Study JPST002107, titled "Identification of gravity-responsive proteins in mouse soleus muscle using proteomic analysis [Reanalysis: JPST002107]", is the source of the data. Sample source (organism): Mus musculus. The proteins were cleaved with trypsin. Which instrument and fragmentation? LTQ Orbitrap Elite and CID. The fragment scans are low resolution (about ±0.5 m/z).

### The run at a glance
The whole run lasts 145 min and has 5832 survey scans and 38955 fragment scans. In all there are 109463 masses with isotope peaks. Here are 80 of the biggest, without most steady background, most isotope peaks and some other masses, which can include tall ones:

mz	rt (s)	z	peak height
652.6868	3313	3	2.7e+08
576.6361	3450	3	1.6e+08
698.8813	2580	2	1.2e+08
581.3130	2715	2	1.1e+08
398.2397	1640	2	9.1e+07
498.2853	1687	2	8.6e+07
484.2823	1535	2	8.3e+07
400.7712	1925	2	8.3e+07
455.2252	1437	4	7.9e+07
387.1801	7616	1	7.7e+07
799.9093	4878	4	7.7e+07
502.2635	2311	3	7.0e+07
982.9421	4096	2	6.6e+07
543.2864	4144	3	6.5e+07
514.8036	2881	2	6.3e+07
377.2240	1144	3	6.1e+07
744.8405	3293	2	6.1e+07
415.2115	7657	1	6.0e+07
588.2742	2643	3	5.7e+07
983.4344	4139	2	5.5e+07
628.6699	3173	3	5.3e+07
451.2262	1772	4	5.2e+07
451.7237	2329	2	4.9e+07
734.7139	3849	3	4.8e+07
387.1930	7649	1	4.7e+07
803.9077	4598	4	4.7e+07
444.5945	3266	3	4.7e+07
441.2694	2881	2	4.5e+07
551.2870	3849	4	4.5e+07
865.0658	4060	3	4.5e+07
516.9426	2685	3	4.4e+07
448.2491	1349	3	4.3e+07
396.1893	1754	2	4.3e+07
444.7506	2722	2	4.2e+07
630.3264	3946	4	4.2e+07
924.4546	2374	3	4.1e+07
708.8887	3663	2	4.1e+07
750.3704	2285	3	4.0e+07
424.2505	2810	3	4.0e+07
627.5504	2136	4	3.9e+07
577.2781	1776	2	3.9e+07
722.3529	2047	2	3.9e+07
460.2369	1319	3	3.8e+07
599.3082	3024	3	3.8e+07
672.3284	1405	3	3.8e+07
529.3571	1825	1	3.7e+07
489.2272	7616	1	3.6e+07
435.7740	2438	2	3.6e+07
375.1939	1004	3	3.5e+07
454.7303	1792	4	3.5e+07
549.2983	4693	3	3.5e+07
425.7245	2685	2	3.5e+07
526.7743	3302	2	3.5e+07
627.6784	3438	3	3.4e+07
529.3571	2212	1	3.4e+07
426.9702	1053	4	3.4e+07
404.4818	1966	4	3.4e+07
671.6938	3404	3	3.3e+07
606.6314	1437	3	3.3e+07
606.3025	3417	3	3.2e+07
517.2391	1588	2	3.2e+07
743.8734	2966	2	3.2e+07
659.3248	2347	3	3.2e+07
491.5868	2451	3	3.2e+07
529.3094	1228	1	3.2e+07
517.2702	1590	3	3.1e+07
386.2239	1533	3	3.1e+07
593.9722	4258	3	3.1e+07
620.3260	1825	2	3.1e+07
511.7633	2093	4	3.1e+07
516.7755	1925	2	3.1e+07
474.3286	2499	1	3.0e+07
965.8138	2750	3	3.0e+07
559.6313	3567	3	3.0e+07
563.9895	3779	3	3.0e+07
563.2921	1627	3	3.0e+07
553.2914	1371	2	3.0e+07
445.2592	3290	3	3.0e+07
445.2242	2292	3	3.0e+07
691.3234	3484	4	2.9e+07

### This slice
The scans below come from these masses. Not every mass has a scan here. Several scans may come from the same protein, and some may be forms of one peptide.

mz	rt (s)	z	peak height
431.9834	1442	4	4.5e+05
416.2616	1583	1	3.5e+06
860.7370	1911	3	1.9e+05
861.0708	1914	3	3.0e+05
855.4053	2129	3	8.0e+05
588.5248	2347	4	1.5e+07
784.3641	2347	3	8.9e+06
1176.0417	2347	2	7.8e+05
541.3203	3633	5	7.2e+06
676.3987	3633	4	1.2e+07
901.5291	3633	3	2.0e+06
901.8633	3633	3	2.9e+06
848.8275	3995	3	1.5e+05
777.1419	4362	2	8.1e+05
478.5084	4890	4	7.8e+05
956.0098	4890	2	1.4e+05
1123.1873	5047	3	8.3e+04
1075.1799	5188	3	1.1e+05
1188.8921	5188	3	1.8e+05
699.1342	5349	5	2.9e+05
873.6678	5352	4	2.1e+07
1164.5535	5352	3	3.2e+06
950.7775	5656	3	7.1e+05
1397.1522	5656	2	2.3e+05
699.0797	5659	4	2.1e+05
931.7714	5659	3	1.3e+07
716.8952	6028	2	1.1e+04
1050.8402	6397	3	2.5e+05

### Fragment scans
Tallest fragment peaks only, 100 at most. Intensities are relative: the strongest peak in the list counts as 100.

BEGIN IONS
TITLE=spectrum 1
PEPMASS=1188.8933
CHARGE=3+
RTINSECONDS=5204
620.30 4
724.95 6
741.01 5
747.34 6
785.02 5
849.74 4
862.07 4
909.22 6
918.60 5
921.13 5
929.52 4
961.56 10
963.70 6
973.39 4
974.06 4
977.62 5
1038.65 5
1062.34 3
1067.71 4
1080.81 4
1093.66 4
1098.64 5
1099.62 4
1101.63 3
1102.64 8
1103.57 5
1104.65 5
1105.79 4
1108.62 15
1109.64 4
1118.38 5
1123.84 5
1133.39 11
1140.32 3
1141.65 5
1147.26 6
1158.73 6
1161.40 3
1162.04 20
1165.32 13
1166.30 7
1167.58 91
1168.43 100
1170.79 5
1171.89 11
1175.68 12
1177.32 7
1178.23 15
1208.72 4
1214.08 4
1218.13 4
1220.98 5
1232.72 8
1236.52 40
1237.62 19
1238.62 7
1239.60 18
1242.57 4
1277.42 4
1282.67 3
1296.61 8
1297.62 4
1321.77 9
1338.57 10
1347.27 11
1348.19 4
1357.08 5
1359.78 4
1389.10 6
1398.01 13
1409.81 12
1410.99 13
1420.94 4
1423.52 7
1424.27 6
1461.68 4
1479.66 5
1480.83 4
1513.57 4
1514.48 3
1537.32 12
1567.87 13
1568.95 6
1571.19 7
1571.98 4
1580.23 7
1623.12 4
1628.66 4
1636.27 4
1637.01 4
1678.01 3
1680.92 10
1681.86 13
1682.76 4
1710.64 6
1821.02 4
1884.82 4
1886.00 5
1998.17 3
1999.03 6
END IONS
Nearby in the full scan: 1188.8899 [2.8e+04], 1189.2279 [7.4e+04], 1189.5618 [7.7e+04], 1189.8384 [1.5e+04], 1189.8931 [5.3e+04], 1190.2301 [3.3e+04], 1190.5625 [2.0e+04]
Peptide candidates:
1. [Carbamidomethyl]-FRC[Carbamidomethyl]PETLFQPSFIGMESAGIHETTYNSIM[Oxidation]K, probability 0.65
2. FRC[Carbamidomethyl]PE[Carbamidomethyl]TLFQPSFIGMESAGIHETTYNSIM[Oxidation]K, probability 0.10
Positional isomers that this scan does not fully resolve.
Marked peaks, taking the likeliest candidate: 1102.64 y9+, 1239.60 y10+, 1409.81 y12+, 1165.32 y21++, 747.34 b5+, 961.56 b7+, 1108.62 b8+, 1236.52 b9+, 1296.61 b22++, 1347.27 b23++, 1398.01 b24++, 1338.57 b23-H2O++ or b23-NH3++, 1567.87 y14+ or b12+, 1680.92 b13+ or y29++, 1103.57 y9+ M+1, 1109.64 b8+ M+1, 1237.62 b9+ M+1, 1410.99 y12+ M+1

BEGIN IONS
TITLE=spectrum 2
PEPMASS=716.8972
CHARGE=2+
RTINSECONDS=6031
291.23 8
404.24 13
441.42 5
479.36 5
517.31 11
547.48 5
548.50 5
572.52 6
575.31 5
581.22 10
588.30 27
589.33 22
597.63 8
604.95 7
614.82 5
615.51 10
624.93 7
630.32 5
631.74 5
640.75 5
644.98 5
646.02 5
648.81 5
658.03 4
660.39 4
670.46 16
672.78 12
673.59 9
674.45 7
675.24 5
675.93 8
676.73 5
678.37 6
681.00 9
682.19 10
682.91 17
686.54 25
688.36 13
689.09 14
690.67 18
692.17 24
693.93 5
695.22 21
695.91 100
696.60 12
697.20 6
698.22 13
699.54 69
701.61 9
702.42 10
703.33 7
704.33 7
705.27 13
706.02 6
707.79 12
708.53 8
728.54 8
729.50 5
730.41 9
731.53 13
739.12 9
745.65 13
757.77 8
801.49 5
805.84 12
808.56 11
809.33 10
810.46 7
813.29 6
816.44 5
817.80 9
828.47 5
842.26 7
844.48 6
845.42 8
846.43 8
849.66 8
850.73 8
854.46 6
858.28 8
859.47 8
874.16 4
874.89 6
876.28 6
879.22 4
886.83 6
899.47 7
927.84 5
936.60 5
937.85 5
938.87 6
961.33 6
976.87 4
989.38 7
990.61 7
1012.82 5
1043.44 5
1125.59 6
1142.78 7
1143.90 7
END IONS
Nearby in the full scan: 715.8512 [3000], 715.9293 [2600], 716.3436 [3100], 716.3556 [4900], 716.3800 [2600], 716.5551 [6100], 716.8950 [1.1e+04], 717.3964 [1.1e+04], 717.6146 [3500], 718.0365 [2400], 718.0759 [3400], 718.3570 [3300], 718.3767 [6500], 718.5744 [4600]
Peptide candidates:
1. VSADAMLR[Deamidated]ALLGSK, probability 0.90
Marked peaks: 291.23 y3+, 404.24 y4+, 517.31 y5+, 575.31 b6+, 688.36 b7+, 845.42 b8+, 828.47 b8-NH3+, 899.47 b9-NH3+, 1125.59 b11-NH3+, 588.30 y6+ or y11++, 707.79 parent-H2O++

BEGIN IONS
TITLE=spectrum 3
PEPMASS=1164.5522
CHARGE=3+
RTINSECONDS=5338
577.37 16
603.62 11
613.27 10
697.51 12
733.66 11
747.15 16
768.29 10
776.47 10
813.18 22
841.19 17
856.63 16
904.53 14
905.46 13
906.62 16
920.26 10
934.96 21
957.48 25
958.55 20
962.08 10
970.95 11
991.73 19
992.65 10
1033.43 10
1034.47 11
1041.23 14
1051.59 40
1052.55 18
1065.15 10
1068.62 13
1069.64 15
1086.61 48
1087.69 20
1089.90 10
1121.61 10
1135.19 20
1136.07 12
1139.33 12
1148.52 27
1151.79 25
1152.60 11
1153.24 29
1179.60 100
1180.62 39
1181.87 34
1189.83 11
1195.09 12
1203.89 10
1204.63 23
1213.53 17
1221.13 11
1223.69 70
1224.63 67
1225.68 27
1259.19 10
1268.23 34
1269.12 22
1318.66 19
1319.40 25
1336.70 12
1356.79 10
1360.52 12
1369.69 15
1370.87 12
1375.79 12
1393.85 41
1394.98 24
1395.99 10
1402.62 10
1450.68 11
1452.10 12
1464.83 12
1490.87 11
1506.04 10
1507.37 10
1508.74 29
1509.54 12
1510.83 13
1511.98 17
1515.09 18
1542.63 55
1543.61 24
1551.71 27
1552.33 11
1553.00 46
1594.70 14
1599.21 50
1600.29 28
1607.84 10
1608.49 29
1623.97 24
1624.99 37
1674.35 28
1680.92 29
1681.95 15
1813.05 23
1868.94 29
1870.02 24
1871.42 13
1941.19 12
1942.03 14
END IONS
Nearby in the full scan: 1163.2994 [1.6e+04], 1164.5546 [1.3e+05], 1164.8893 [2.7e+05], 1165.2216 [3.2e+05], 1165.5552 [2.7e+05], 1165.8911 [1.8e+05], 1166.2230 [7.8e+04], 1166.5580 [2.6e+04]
Peptide candidates:
1. FRC[Carbamidomethyl]PETLFQPSFIGMESAGIHETTYNSIMK, probability 0.99
Marked peaks: 856.63 y7+, 957.48 y8+, 1086.61 y9+, 1223.69 y10+, 1336.70 y11+, 1393.85 y12+, 697.51 y12++, 1464.83 y13+, 776.47 y14++, 1868.94 y17+, 991.73 y18++, 1065.15 y19++, 1221.13 y22++, 1515.09 y27++, 904.53 b7+, 1051.59 b8+, 1179.60 b9+, 1510.83 b12+, 1623.97 b13+, 970.95 b16++, 1135.19 b20++, 1203.89 b21++, 1268.23 b22++, 1450.68 b25++, 1607.84 b28++, 1068.62 y9-H2O+, 1375.79 y12-H2O+, 1041.23 b18-H2O++, 1259.19 b22-H2O++, 841.19 y15++ or b14++, 906.62 y16++ or b15++, 934.96 y17++ or y25+++, 1069.64 b19-H2O++ or y9-NH3+, 1318.66 b23++ or y11-H2O+, 1680.92 b14+ or y15+, 1052.55 b8+ M+1, 1087.69 y9+ M+1, 1180.62 b9+ M+1, 1224.63 y10+ M+1, 1394.98 y12+ M+1, 1870.02 y17+ M+1

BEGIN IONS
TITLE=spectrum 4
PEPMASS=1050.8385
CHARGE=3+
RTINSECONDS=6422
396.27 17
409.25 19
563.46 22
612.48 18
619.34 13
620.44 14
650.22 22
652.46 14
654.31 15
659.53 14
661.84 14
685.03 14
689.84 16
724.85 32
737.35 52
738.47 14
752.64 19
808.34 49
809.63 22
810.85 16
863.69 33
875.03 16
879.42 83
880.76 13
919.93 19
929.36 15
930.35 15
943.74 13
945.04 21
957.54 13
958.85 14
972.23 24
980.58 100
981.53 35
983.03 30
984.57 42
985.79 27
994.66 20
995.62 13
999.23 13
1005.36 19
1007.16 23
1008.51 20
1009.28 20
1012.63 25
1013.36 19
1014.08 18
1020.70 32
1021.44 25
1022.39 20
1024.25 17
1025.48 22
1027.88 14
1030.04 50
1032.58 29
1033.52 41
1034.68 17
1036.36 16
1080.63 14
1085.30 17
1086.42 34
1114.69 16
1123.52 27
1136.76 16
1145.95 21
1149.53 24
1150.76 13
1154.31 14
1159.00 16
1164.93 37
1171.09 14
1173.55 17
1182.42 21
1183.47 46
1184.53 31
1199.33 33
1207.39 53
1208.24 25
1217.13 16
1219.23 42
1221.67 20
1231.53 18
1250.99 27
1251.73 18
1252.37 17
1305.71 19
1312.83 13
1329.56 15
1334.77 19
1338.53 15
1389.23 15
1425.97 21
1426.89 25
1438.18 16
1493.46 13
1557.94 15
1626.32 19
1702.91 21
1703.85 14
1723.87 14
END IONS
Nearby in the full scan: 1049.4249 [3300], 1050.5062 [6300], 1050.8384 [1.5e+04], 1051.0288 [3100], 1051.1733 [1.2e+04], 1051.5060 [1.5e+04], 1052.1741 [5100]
Peptide candidates:
1. DIKEKLC[Carbamidomethyl]YVALDFENEMATAASSSSLEK picked at isotope +1, probability 0.80
Marked peaks: 563.46 y5+, 650.22 y6+, 737.35 y7+, 808.34 y8+, 879.42 y9+, 980.58 y10+, 1182.42 y12+, 1149.53 b9+, 724.85 b12++, 919.93 b15++, 984.57 b16++, 1207.39 b21++, 1032.58 b8-H2O+, 1033.52 b8-NH3+ or y11-H2O+, 738.47 y7+ M+1, 981.53 y10+ M+1

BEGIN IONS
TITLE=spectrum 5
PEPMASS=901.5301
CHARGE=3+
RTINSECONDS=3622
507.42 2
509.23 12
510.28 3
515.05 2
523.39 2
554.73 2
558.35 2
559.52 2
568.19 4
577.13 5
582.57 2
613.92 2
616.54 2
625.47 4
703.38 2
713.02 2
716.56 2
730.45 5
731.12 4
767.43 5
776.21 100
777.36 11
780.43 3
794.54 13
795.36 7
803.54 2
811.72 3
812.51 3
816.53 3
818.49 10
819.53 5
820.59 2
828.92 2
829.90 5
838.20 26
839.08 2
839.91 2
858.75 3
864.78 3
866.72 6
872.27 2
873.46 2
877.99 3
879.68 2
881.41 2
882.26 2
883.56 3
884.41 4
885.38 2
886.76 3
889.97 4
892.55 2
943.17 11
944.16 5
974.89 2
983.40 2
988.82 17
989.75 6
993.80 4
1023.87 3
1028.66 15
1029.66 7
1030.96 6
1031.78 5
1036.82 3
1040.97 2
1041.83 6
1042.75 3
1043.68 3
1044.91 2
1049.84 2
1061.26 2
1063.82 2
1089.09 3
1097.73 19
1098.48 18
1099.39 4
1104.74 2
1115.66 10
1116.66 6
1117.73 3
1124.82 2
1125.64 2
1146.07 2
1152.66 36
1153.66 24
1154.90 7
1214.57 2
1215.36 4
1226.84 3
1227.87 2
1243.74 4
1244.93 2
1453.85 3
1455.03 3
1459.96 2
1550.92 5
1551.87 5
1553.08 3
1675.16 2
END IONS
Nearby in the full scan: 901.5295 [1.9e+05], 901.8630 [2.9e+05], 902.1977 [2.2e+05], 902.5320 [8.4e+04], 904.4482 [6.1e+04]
Peptide candidates:
1. SKRPIPISTTAPPIQSPLPVIPHQK, probability 0.99
Marked peaks: 509.23 y4+, 818.49 y7+, 1028.66 y9+, 1115.66 y10+, 1243.74 y11+, 1453.85 y13+, 1550.92 y14+, 776.21 y14++, 811.72 y15++, 1061.26 y20++, 879.68 b8+, 1152.66 b11+, 625.47 b12++, 730.45 b14++, 794.54 b15++, 838.20 b16++, 943.17 b18++, 1097.73 b21++ or y10-H2O+, 510.28 y4+ M+1, 819.53 y7+ M+1, 1029.66 y9+ M+1, 1116.66 y10+ M+1, 1153.66 b11+ M+1, 1244.93 y11+ M+1, 1455.03 y13+ M+1, 1551.87 y14+ M+1

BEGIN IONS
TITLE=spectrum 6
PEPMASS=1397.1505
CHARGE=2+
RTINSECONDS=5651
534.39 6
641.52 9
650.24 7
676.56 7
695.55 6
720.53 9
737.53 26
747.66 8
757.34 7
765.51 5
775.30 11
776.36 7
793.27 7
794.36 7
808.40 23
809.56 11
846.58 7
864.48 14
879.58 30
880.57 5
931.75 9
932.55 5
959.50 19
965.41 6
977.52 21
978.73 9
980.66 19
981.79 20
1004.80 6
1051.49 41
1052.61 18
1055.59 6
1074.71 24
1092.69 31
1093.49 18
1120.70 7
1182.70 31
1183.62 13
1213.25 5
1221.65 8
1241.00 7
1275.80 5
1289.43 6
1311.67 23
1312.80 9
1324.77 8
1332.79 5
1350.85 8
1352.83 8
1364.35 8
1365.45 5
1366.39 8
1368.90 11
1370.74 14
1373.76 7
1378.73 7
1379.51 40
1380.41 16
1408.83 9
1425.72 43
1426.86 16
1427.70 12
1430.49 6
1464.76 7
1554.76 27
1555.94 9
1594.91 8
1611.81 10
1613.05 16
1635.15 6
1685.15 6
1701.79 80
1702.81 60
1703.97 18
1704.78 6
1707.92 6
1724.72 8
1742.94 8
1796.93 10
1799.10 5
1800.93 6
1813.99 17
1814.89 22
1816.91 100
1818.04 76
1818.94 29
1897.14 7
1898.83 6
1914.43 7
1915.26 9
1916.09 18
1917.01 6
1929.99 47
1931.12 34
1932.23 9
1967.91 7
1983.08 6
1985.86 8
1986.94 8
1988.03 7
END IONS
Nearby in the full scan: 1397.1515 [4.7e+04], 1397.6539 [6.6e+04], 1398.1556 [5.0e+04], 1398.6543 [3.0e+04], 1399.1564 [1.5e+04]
Peptide candidates:
1. EKLC[Carbamidomethyl]YVALDFENEMATAASSSSLEK, probability 0.99
Marked peaks: 650.24 y6+, 737.53 y7+, 808.40 y8+, 879.58 y9+, 980.66 y10+, 1051.49 y11+, 1182.70 y12+, 1311.67 y13+, 1425.72 y14+, 1554.76 y15+, 1701.79 y16+, 1816.91 y17+, 1929.99 y18+, 1332.79 y24++, 864.48 b7+, 977.52 b8+, 1092.69 b9+, 1368.90 b11+, 1611.81 b13+, 1742.94 b14+, 1813.99 b15+, 1985.86 b17+, 720.53 y7-NH3+, 1983.08 y19-H2O+, 676.56 b5-H2O+, 775.30 b6-H2O+, 846.58 b7-H2O+, 959.50 b8-H2O+, 1074.71 b9-H2O+, 1221.65 b10-H2O+, 1350.85 b11-H2O+, 1464.76 b12-H2O+, 1594.91 b13-NH3+, 1724.72 b14-H2O+, 1796.93 b15-NH3+, 1967.91 b17-H2O+, 765.51 a6+, 809.56 y8+ M+1, 880.57 y9+ M+1, 1052.61 y11+ M+1, 1183.62 y12+ M+1, 1312.80 y13+ M+1, 1426.86 y14+ M+1, 1555.94 y15+ M+1, 1702.81 y16+ M+1, 1814.89 b15+ M+1, 1818.04 y17+ M+1, 1931.12 y18+ M+1, 1986.94 b17+ M+1

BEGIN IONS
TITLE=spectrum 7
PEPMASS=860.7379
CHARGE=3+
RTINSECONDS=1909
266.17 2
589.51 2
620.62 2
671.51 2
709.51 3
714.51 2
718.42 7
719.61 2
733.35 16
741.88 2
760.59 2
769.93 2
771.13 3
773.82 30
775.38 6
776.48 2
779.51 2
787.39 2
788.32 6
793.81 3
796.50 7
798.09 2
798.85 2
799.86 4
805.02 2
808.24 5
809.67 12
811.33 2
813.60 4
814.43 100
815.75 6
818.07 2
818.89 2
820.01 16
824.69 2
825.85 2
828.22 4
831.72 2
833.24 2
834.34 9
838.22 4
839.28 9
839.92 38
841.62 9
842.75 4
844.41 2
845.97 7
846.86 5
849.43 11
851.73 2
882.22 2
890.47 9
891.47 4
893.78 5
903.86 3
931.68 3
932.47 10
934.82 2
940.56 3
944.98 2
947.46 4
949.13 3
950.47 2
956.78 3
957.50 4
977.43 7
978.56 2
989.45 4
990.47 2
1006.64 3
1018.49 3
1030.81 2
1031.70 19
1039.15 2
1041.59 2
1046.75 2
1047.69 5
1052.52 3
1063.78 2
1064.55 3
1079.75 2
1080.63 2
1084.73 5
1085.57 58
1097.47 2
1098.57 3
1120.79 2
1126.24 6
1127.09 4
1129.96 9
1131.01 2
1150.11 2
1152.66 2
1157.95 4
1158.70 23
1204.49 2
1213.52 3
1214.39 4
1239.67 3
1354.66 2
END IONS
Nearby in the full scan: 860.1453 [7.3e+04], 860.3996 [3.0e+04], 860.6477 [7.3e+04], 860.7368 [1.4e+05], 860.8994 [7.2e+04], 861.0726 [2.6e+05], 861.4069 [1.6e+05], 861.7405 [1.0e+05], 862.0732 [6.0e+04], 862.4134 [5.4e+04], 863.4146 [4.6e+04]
Peptide candidates:
1. HQGVM[Oxidation]VGM[Carbamidomethyl]GQKDSYVGDEAQSKR, probability 0.50
2. HQGVM[Oxidation]VGMGQK[Carbamidomethyl]DSYVGDEAQSKR, probability 0.20
Positional isomers that this scan does not fully resolve.
Marked peaks, taking the likeliest candidate: 718.42 y6+, 890.47 y8+, 989.45 y9+, 1239.67 y11+, 1354.66 y12+, 741.88 y13++, 834.34 y15++, 1006.64 y18++, 1129.96 y20++, 1098.57 b10+, 796.50 b14++, 845.97 b15++, 1031.70 b19++, 733.35 y13-NH3++ or y13-H2O++, 719.61 y6+ M+1, 891.47 y8+ M+1, 990.47 y9+ M+1

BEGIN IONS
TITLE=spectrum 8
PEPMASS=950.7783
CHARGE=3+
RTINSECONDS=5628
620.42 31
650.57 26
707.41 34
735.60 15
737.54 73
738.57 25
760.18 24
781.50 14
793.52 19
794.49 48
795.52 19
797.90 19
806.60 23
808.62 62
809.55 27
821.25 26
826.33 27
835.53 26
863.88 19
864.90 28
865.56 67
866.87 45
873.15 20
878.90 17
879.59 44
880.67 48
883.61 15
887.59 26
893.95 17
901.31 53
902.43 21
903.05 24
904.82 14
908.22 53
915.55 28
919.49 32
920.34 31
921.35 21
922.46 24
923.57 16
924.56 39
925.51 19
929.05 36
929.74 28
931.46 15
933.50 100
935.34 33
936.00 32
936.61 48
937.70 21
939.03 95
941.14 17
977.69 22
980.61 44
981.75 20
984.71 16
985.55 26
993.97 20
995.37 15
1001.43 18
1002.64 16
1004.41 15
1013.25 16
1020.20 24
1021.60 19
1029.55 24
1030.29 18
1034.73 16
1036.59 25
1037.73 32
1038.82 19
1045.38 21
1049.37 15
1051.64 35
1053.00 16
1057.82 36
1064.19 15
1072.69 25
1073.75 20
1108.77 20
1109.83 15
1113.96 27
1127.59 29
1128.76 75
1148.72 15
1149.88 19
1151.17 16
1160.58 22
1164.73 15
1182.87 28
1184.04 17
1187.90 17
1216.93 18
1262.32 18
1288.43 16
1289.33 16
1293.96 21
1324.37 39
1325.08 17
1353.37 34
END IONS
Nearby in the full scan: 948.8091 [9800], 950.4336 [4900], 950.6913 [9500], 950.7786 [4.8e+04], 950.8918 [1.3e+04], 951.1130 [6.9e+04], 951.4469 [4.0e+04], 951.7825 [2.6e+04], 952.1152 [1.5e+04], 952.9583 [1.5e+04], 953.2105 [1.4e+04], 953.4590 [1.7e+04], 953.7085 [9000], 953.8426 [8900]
Peptide candidates:
1. EKLC[Carbamidomethyl]YVALDFE[Carbamidomethyl]NEMATAASSSSLEK, probability 0.20
2. EKLC[Carbamidomethyl]YVALDFENE[Carbamidomethyl]MATAASSSSLEK, probability 0.20
3. EKLC[Carbamidomethyl]YVALD[Carbamidomethyl]FENEMATAASSSSLEK, probability 0.15
4. EKLC[Carbamidomethyl]YVALDFENEM[Carbamidomethyl]ATAASSSSLEK, probability 0.10
Positional isomers that this scan does not fully resolve.
Marked peaks, taking the likeliest candidate: 737.54 y7+, 808.62 y8+, 879.59 y9+, 980.61 y10+, 1051.64 y11+, 806.60 y15++, 1029.55 y19++, 908.22 y24+++, 793.52 b6+, 620.42 b10++, 936.00 b15++, 1057.82 b18++, 977.69 b8+ or b16-H2O++, 1288.43 b23++ or y23-H2O++, 738.57 y7+ M+1, 809.55 y8+ M+1, 981.75 y10+ M+1

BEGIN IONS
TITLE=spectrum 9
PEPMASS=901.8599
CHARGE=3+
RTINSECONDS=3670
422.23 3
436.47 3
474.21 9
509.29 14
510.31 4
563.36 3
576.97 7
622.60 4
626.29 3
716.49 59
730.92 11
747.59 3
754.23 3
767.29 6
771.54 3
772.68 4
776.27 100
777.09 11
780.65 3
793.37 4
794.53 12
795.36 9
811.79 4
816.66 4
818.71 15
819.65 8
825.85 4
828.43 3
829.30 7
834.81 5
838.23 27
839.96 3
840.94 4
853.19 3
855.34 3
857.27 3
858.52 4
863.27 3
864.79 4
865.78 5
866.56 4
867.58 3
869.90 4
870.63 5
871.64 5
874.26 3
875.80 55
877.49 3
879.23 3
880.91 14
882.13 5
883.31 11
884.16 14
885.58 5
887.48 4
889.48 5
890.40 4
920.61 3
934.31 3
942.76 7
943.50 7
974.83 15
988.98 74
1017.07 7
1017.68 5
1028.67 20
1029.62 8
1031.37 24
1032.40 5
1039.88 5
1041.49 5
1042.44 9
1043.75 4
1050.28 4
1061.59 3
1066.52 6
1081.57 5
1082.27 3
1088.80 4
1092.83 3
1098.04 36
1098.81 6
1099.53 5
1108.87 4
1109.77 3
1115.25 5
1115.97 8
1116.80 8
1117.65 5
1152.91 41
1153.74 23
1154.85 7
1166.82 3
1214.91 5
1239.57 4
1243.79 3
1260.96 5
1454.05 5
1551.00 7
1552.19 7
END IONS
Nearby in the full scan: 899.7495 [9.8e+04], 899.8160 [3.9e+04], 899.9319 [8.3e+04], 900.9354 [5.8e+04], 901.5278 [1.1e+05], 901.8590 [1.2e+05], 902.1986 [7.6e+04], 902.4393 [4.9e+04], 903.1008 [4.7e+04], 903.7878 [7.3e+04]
Peptide candidates: no peptide assigned

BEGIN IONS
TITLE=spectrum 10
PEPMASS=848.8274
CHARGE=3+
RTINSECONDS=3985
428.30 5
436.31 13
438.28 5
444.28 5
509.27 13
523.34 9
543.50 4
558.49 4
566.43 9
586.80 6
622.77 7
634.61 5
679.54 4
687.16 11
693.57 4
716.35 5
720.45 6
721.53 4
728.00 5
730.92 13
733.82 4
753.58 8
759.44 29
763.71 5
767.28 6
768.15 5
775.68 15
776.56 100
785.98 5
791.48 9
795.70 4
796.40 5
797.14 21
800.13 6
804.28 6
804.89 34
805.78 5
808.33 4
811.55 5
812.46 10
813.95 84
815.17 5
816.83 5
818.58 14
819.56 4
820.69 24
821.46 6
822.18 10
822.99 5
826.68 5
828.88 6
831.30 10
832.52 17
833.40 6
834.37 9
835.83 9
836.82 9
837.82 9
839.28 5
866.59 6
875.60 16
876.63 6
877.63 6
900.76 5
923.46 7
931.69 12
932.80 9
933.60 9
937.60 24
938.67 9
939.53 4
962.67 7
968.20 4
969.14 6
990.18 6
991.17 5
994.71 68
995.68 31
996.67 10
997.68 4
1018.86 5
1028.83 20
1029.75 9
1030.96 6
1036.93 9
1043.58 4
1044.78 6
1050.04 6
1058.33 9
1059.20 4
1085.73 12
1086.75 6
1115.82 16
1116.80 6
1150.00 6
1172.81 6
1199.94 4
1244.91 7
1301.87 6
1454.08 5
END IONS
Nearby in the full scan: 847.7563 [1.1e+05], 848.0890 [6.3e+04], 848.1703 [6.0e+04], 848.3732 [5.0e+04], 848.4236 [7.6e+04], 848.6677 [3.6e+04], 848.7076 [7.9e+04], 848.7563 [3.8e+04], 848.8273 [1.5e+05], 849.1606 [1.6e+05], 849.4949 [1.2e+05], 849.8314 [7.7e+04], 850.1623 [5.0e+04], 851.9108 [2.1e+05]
Peptide candidates: unassigned

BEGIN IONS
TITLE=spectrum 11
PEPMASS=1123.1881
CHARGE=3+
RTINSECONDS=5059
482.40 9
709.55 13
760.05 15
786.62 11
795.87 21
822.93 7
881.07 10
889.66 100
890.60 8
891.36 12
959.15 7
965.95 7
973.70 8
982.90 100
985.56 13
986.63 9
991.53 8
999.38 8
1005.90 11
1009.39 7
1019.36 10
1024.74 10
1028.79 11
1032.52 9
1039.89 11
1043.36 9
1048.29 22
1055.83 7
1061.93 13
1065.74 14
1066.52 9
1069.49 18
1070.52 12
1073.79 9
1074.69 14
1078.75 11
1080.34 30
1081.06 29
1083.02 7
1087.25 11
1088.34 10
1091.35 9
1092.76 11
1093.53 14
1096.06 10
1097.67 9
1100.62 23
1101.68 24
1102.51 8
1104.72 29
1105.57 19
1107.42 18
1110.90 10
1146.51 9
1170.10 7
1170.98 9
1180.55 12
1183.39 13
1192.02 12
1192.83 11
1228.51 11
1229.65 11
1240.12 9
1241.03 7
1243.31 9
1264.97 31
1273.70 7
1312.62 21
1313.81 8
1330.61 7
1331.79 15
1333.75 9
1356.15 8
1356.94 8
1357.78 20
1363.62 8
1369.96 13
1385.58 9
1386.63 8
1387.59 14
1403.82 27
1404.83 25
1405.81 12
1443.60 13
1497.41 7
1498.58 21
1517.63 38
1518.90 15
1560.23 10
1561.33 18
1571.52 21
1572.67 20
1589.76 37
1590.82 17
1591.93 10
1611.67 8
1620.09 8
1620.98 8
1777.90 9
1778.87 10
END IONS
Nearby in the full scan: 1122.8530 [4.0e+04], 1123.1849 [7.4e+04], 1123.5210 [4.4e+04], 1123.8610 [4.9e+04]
Peptide candidates:
1. KPFGNSLFHMEDGEPYC[Carbamidomethyl]EKDYINLFSTK picked at isotope +1, probability 0.30
2. KPFGN[Deamidated]SLFHMEDGEPYC[Carbamidomethyl]EKDYINLFSTK, probability 0.20
The 1 Da shift has two readings: isotope or deamidation.
Marked peaks, taking the likeliest candidate: 482.40 y4+, 709.55 y6+, 985.56 y8+, 1100.62 y9+, 1357.78 y11+, 1517.63 y12+, 1777.90 y14+, 889.66 y14++, 982.90 y16++, 1104.72 y18++, 1170.10 y19++, 1571.52 y26++, 1620.09 y27++, 1589.76 b14+, 1560.23 b26++, 973.70 y16-H2O++, 986.63 y8+ M+1, 1590.82 b14+ M+1, 1778.87 y14+ M+1

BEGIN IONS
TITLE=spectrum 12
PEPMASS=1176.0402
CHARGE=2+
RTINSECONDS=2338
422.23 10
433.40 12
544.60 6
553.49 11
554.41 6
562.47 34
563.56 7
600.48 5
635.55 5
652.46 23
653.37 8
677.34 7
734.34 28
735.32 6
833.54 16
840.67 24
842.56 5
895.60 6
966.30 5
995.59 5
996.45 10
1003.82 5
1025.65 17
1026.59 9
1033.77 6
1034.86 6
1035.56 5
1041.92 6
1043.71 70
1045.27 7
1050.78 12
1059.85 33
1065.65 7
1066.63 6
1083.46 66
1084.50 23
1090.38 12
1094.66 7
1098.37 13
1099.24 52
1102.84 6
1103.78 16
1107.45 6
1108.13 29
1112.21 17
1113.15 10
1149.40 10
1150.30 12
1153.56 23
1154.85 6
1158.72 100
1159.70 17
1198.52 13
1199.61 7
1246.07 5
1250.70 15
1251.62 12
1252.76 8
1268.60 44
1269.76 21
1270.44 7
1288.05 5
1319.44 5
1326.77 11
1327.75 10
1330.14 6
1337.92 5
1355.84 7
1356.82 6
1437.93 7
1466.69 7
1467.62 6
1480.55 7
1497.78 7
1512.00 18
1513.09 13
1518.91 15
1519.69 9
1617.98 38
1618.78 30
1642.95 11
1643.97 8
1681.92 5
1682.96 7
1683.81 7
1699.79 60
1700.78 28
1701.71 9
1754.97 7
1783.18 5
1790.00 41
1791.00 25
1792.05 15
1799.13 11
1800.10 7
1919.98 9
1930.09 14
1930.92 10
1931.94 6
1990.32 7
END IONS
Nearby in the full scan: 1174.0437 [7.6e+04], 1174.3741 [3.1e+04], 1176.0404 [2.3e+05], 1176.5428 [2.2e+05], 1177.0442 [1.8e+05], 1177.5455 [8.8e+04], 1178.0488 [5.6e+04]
Peptide candidates:
1. HQGVMVGMGQKDSYVGDEAQSK, probability 0.99
Marked peaks: 433.40 y4+, 562.47 y5+, 677.34 y6+, 734.34 y7+, 833.54 y8+, 996.45 y9+, 1083.46 y10+, 1198.52 y11+, 1326.77 y12+, 1512.00 y14+, 1642.95 y15+, 1699.79 y16+, 1799.13 y17+, 1930.09 y18+, 1043.71 y20++, 422.23 b4+, 553.49 b5+, 652.46 b6+, 840.67 b8+, 1025.65 b10+, 1153.56 b11+, 1268.60 b12+, 1355.84 b13+, 1518.91 b14+, 1617.98 b15+, 1790.00 b17+, 1059.85 b20++, 1065.65 y10-H2O+, 1437.93 y13-NH3+, 1681.92 y16-H2O+, 1682.96 y16-NH3+, 635.55 b6-NH3+, 1250.70 b12-H2O+, 1337.92 b13-H2O+, 563.56 y5+ M+1, 653.37 b6+ M+1, 735.32 y7+ M+1, 1026.59 b10+ M+1, 1084.50 y10+ M+1, 1199.61 y11+ M+1, 1251.62 b12-H2O+ M+1, 1269.76 b12+ M+1, 1327.75 y12+ M+1, 1356.82 b13+ M+1, 1513.09 y14+ M+1, 1643.97 y15+ M+1, 1683.81 y16-NH3+ M+1, 1700.78 y16+ M+1, 1791.00 b17+ M+1, 1800.10 y17+ M+1, 1930.92 y18+ M+1

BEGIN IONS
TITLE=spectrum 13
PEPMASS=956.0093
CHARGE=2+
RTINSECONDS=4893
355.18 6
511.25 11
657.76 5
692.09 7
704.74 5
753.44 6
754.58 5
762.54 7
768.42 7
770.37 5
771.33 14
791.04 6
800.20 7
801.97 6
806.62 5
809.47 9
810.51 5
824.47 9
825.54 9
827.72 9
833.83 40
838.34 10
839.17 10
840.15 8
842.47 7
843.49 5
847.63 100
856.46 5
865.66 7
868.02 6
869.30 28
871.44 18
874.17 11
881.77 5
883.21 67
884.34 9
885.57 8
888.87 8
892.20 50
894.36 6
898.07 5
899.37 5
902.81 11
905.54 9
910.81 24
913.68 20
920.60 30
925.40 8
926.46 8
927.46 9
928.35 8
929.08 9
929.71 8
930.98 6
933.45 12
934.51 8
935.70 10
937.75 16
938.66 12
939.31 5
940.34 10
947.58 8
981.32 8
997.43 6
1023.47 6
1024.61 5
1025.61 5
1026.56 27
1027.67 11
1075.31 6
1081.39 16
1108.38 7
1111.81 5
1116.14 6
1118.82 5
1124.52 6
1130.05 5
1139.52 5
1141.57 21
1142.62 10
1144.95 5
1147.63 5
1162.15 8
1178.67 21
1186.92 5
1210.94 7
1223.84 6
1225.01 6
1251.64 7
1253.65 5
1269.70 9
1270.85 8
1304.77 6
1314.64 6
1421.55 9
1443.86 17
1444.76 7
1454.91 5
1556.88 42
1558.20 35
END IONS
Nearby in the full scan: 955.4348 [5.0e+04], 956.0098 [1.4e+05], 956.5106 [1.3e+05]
Peptide candidates:
1. GLSLSALQDLC[Carbamidomethyl]RELHAK, probability 0.99
Marked peaks: 355.18 y3+, 913.68 y7+, 1026.56 y8+, 1269.70 y10+, 692.09 y11++, 827.72 y14++, 927.46 y16++, 770.37 b8+, 1314.64 b12+, 1443.86 b13+, 1556.88 b14+, 847.63 b15++, 883.21 b16++, 1124.52 y9-NH3+, 1251.64 y10-H2O+, 511.25 b6-H2O+, 1141.57 y9+ or b11-NH3+, 1027.67 y8+ M+1, 1270.85 y10+ M+1, 1444.76 b13+ M+1

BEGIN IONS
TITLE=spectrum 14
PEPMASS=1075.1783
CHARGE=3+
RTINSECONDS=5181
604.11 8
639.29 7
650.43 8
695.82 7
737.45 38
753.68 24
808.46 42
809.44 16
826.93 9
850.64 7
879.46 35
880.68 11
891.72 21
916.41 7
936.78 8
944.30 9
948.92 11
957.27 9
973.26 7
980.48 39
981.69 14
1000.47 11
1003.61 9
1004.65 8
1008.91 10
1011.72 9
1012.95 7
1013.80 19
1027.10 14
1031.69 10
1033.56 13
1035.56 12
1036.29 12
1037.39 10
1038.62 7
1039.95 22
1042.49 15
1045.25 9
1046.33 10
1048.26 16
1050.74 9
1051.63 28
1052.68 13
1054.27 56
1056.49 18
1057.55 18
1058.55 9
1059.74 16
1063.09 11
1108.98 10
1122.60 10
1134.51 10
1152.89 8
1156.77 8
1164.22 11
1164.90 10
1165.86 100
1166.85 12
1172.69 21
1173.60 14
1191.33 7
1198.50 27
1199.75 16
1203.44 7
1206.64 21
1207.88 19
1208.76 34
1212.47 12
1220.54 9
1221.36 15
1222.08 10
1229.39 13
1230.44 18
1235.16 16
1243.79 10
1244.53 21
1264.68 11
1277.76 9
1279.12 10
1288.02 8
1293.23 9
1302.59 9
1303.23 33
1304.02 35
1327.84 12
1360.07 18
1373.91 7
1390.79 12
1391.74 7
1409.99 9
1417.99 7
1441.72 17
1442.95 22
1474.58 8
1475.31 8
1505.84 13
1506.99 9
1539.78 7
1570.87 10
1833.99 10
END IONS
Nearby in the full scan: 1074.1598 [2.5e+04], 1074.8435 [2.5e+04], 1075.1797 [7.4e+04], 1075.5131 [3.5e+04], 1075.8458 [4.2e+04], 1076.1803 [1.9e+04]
Peptide candidates:
1. DIK[Carboxymethyl]EKLC[Carbamidomethyl]YVALDFENEM[Oxidation]ATAASSSSLEK, probability 0.20
2. DIKEK[Carboxymethyl]LC[Carbamidomethyl]YVALDFENEM[Oxidation]ATAASSSSLEK, probability 0.20
Positional isomers that this scan does not fully resolve.
Marked peaks, taking the likeliest candidate: 650.43 y6+, 737.45 y7+, 808.46 y8+, 879.46 y9+, 980.48 y10+, 1051.63 y11+, 1198.50 y12+, 1441.72 y14+, 1570.87 y15+, 1008.91 y19++, 948.92 b15++, 1013.80 b16++, 1122.60 b18++, 1208.76 b20++, 1033.56 y11-H2O+, 850.64 y16-H2O++, 1373.91 b11-H2O+, 1164.22 b19-H2O++, 1235.16 b21-H2O++, 809.44 y8+ M+1, 1052.68 y11+ M+1

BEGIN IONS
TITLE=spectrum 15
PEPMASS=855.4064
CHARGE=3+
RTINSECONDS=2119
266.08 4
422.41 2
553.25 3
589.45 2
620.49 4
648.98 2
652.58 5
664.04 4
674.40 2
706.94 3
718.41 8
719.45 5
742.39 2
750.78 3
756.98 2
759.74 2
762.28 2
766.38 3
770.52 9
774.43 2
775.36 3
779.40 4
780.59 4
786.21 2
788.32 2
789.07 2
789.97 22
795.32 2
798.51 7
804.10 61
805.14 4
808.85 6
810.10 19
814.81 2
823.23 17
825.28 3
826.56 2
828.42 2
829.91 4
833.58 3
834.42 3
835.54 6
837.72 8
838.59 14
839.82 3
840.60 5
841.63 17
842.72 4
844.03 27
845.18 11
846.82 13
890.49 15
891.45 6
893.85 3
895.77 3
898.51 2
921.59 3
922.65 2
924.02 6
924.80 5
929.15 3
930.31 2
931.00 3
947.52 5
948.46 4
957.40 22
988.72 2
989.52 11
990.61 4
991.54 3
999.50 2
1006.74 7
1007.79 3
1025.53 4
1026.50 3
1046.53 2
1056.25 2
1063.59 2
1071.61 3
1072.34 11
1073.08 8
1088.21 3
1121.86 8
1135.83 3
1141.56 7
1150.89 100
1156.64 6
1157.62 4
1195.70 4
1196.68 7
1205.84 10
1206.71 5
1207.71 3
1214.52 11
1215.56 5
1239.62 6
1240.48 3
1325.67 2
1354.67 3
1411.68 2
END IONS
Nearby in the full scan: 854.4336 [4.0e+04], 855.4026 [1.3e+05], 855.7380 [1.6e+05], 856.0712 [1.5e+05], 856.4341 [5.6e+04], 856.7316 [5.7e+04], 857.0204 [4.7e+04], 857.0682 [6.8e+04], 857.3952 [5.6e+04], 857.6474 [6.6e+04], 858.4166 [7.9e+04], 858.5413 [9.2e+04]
Against scan 12, this peptide measures about 213.13 Da heavier. Recurring here: scan 12's b5+ and b10+. Shifted by that mass: scan 12's y6+ to 890.49 (y8+ here).
Peptide candidates:
1. HQGVMVGMGQK[Carbamidomethyl]DSYVGDEAQSKR, probability 0.55
2. HQGVMVGMGQKD[Carbamidomethyl]SYVGDEAQSKR, probability 0.15
Positional isomers that this scan does not fully resolve.
Marked peaks, taking the likeliest candidate: 589.45 y5+, 718.41 y6+, 890.49 y8+, 989.52 y9+, 1239.62 y11+, 620.49 y11++, 1354.67 y12+, 770.52 y13++, 957.40 y17++, 1072.34 y19++, 1214.52 y22++, 810.10 y22+++, 266.08 b2+, 553.25 b5+, 1025.53 b10+, 1325.67 b12+, 837.72 b15++, 823.23 b8-NH3+, 804.10 y22-H2O+++ or y22-NH3+++, 891.45 y8+ M+1, 990.61 y9+ M+1, 1026.50 b10+ M+1, 1240.48 y11+ M+1

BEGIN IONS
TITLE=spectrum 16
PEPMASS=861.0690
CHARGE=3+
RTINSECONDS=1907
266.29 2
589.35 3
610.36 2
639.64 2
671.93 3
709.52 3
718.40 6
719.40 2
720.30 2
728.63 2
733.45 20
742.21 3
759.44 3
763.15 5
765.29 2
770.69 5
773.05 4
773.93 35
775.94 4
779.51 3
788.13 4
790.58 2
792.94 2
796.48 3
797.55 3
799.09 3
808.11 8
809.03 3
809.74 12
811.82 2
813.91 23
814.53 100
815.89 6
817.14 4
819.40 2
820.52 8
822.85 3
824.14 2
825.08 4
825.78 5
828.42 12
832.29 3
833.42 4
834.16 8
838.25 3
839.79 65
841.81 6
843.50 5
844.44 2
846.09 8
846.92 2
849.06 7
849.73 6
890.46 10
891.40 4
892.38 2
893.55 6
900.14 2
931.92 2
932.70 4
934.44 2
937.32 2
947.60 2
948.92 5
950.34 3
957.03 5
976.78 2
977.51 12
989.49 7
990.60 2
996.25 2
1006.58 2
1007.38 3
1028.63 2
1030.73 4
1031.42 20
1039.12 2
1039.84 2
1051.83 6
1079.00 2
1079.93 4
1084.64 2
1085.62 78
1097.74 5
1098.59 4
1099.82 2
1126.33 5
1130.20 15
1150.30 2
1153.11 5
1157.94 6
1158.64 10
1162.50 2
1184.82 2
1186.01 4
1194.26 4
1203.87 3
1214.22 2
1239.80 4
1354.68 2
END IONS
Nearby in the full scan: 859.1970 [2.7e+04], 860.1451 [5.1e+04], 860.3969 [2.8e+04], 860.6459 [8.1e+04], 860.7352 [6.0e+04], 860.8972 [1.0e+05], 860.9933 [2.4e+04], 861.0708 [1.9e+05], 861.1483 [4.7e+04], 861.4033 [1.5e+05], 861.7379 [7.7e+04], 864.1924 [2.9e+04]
Peptide candidates: none found

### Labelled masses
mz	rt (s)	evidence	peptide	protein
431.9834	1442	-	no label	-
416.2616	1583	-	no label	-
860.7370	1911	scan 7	HQGVM[Oxidation]VGM[Carbamidomethyl]GQKDSYVGDEAQSKR (only a guess)	Acta1 (or a close relative), if the peptide is right
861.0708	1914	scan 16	no label	-
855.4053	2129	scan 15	HQGVMVGMGQK[Carbamidomethyl]DSYVGDEAQSKR (uncertain)	Acta1 (or a close relative), if the peptide is right
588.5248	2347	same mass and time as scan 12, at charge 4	HQGVMVGMGQKDSYVGDEAQSK	Acta1 (or a close relative)
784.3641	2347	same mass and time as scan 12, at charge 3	HQGVMVGMGQKDSYVGDEAQSK	Acta1 (or a close relative)
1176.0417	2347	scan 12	HQGVMVGMGQKDSYVGDEAQSK	Acta1 (or a close relative)
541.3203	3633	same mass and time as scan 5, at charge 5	SKRPIPISTTAPPIQSPLPVIPHQK	Ldb3
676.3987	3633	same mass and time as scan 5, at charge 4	SKRPIPISTTAPPIQSPLPVIPHQK	Ldb3
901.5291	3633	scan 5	SKRPIPISTTAPPIQSPLPVIPHQK	Ldb3
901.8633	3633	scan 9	no label	-
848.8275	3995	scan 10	no label	-
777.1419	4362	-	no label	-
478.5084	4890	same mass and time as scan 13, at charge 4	GLSLSALQDLC[Carbamidomethyl]RELHAK	Tnni1
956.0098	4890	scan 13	GLSLSALQDLC[Carbamidomethyl]RELHAK	Tnni1
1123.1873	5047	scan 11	KPFGNSLFHMEDGEPYC[Carbamidomethyl]EKDYINLFSTK picked at isotope +1 (only a guess)	Ldb3, if the peptide is right
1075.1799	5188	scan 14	DIK[Carboxymethyl]EKLC[Carbamidomethyl]YVALDFENEM[Oxidation]ATAASSSSLEK (only a guess)	Acta1 (or a close relative), if the peptide is right
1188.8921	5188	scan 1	[Carbamidomethyl]-FRC[Carbamidomethyl]PETLFQPSFIGMESAGIHETTYNSIM[Oxidation]K (uncertain)	Acta1 (or a close relative), if the peptide is right
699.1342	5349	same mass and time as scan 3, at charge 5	FRC[Carbamidomethyl]PETLFQPSFIGMESAGIHETTYNSIMK	Acta1 (or a close relative)
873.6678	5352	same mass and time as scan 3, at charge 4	FRC[Carbamidomethyl]PETLFQPSFIGMESAGIHETTYNSIMK	Acta1 (or a close relative)
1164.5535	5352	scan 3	FRC[Carbamidomethyl]PETLFQPSFIGMESAGIHETTYNSIMK	Acta1 (or a close relative)
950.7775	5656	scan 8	EKLC[Carbamidomethyl]YVALDFE[Carbamidomethyl]NEMATAASSSSLEK (only a guess)	Acta1 (or a close relative), if the peptide is right
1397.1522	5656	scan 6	EKLC[Carbamidomethyl]YVALDFENEMATAASSSSLEK	Acta1 (or a close relative)
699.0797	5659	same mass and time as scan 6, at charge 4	EKLC[Carbamidomethyl]YVALDFENEMATAASSSSLEK	Acta1 (or a close relative)
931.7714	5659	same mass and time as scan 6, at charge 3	EKLC[Carbamidomethyl]YVALDFENEMATAASSSSLEK	Acta1 (or a close relative)
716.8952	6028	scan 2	VSADAMLR[Deamidated]ALLGSK	Tnni1
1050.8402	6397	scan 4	DIKEKLC[Carbamidomethyl]YVALDFENEMATAASSSSLEK picked at isotope +1 (uncertain)	Acta1 (or a close relative), if the peptide is right

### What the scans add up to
- Scans 2 and 13: 2 peptides of Troponin I, slow skeletal muscle (Tnni1, Q9WUZ5). These scans cover residues 56-72 and 118-131 of its 187 residues.
- Scans 3, 6 and 12: 3 peptides of Actin, alpha skeletal muscle (Acta1, P68134). These scans cover residues 42-63, 216-240 and 257-286 of its 377 residues. Each could also come from a close relative. Scans 1, 4, 7, 8, 14 and 15 may belong here too.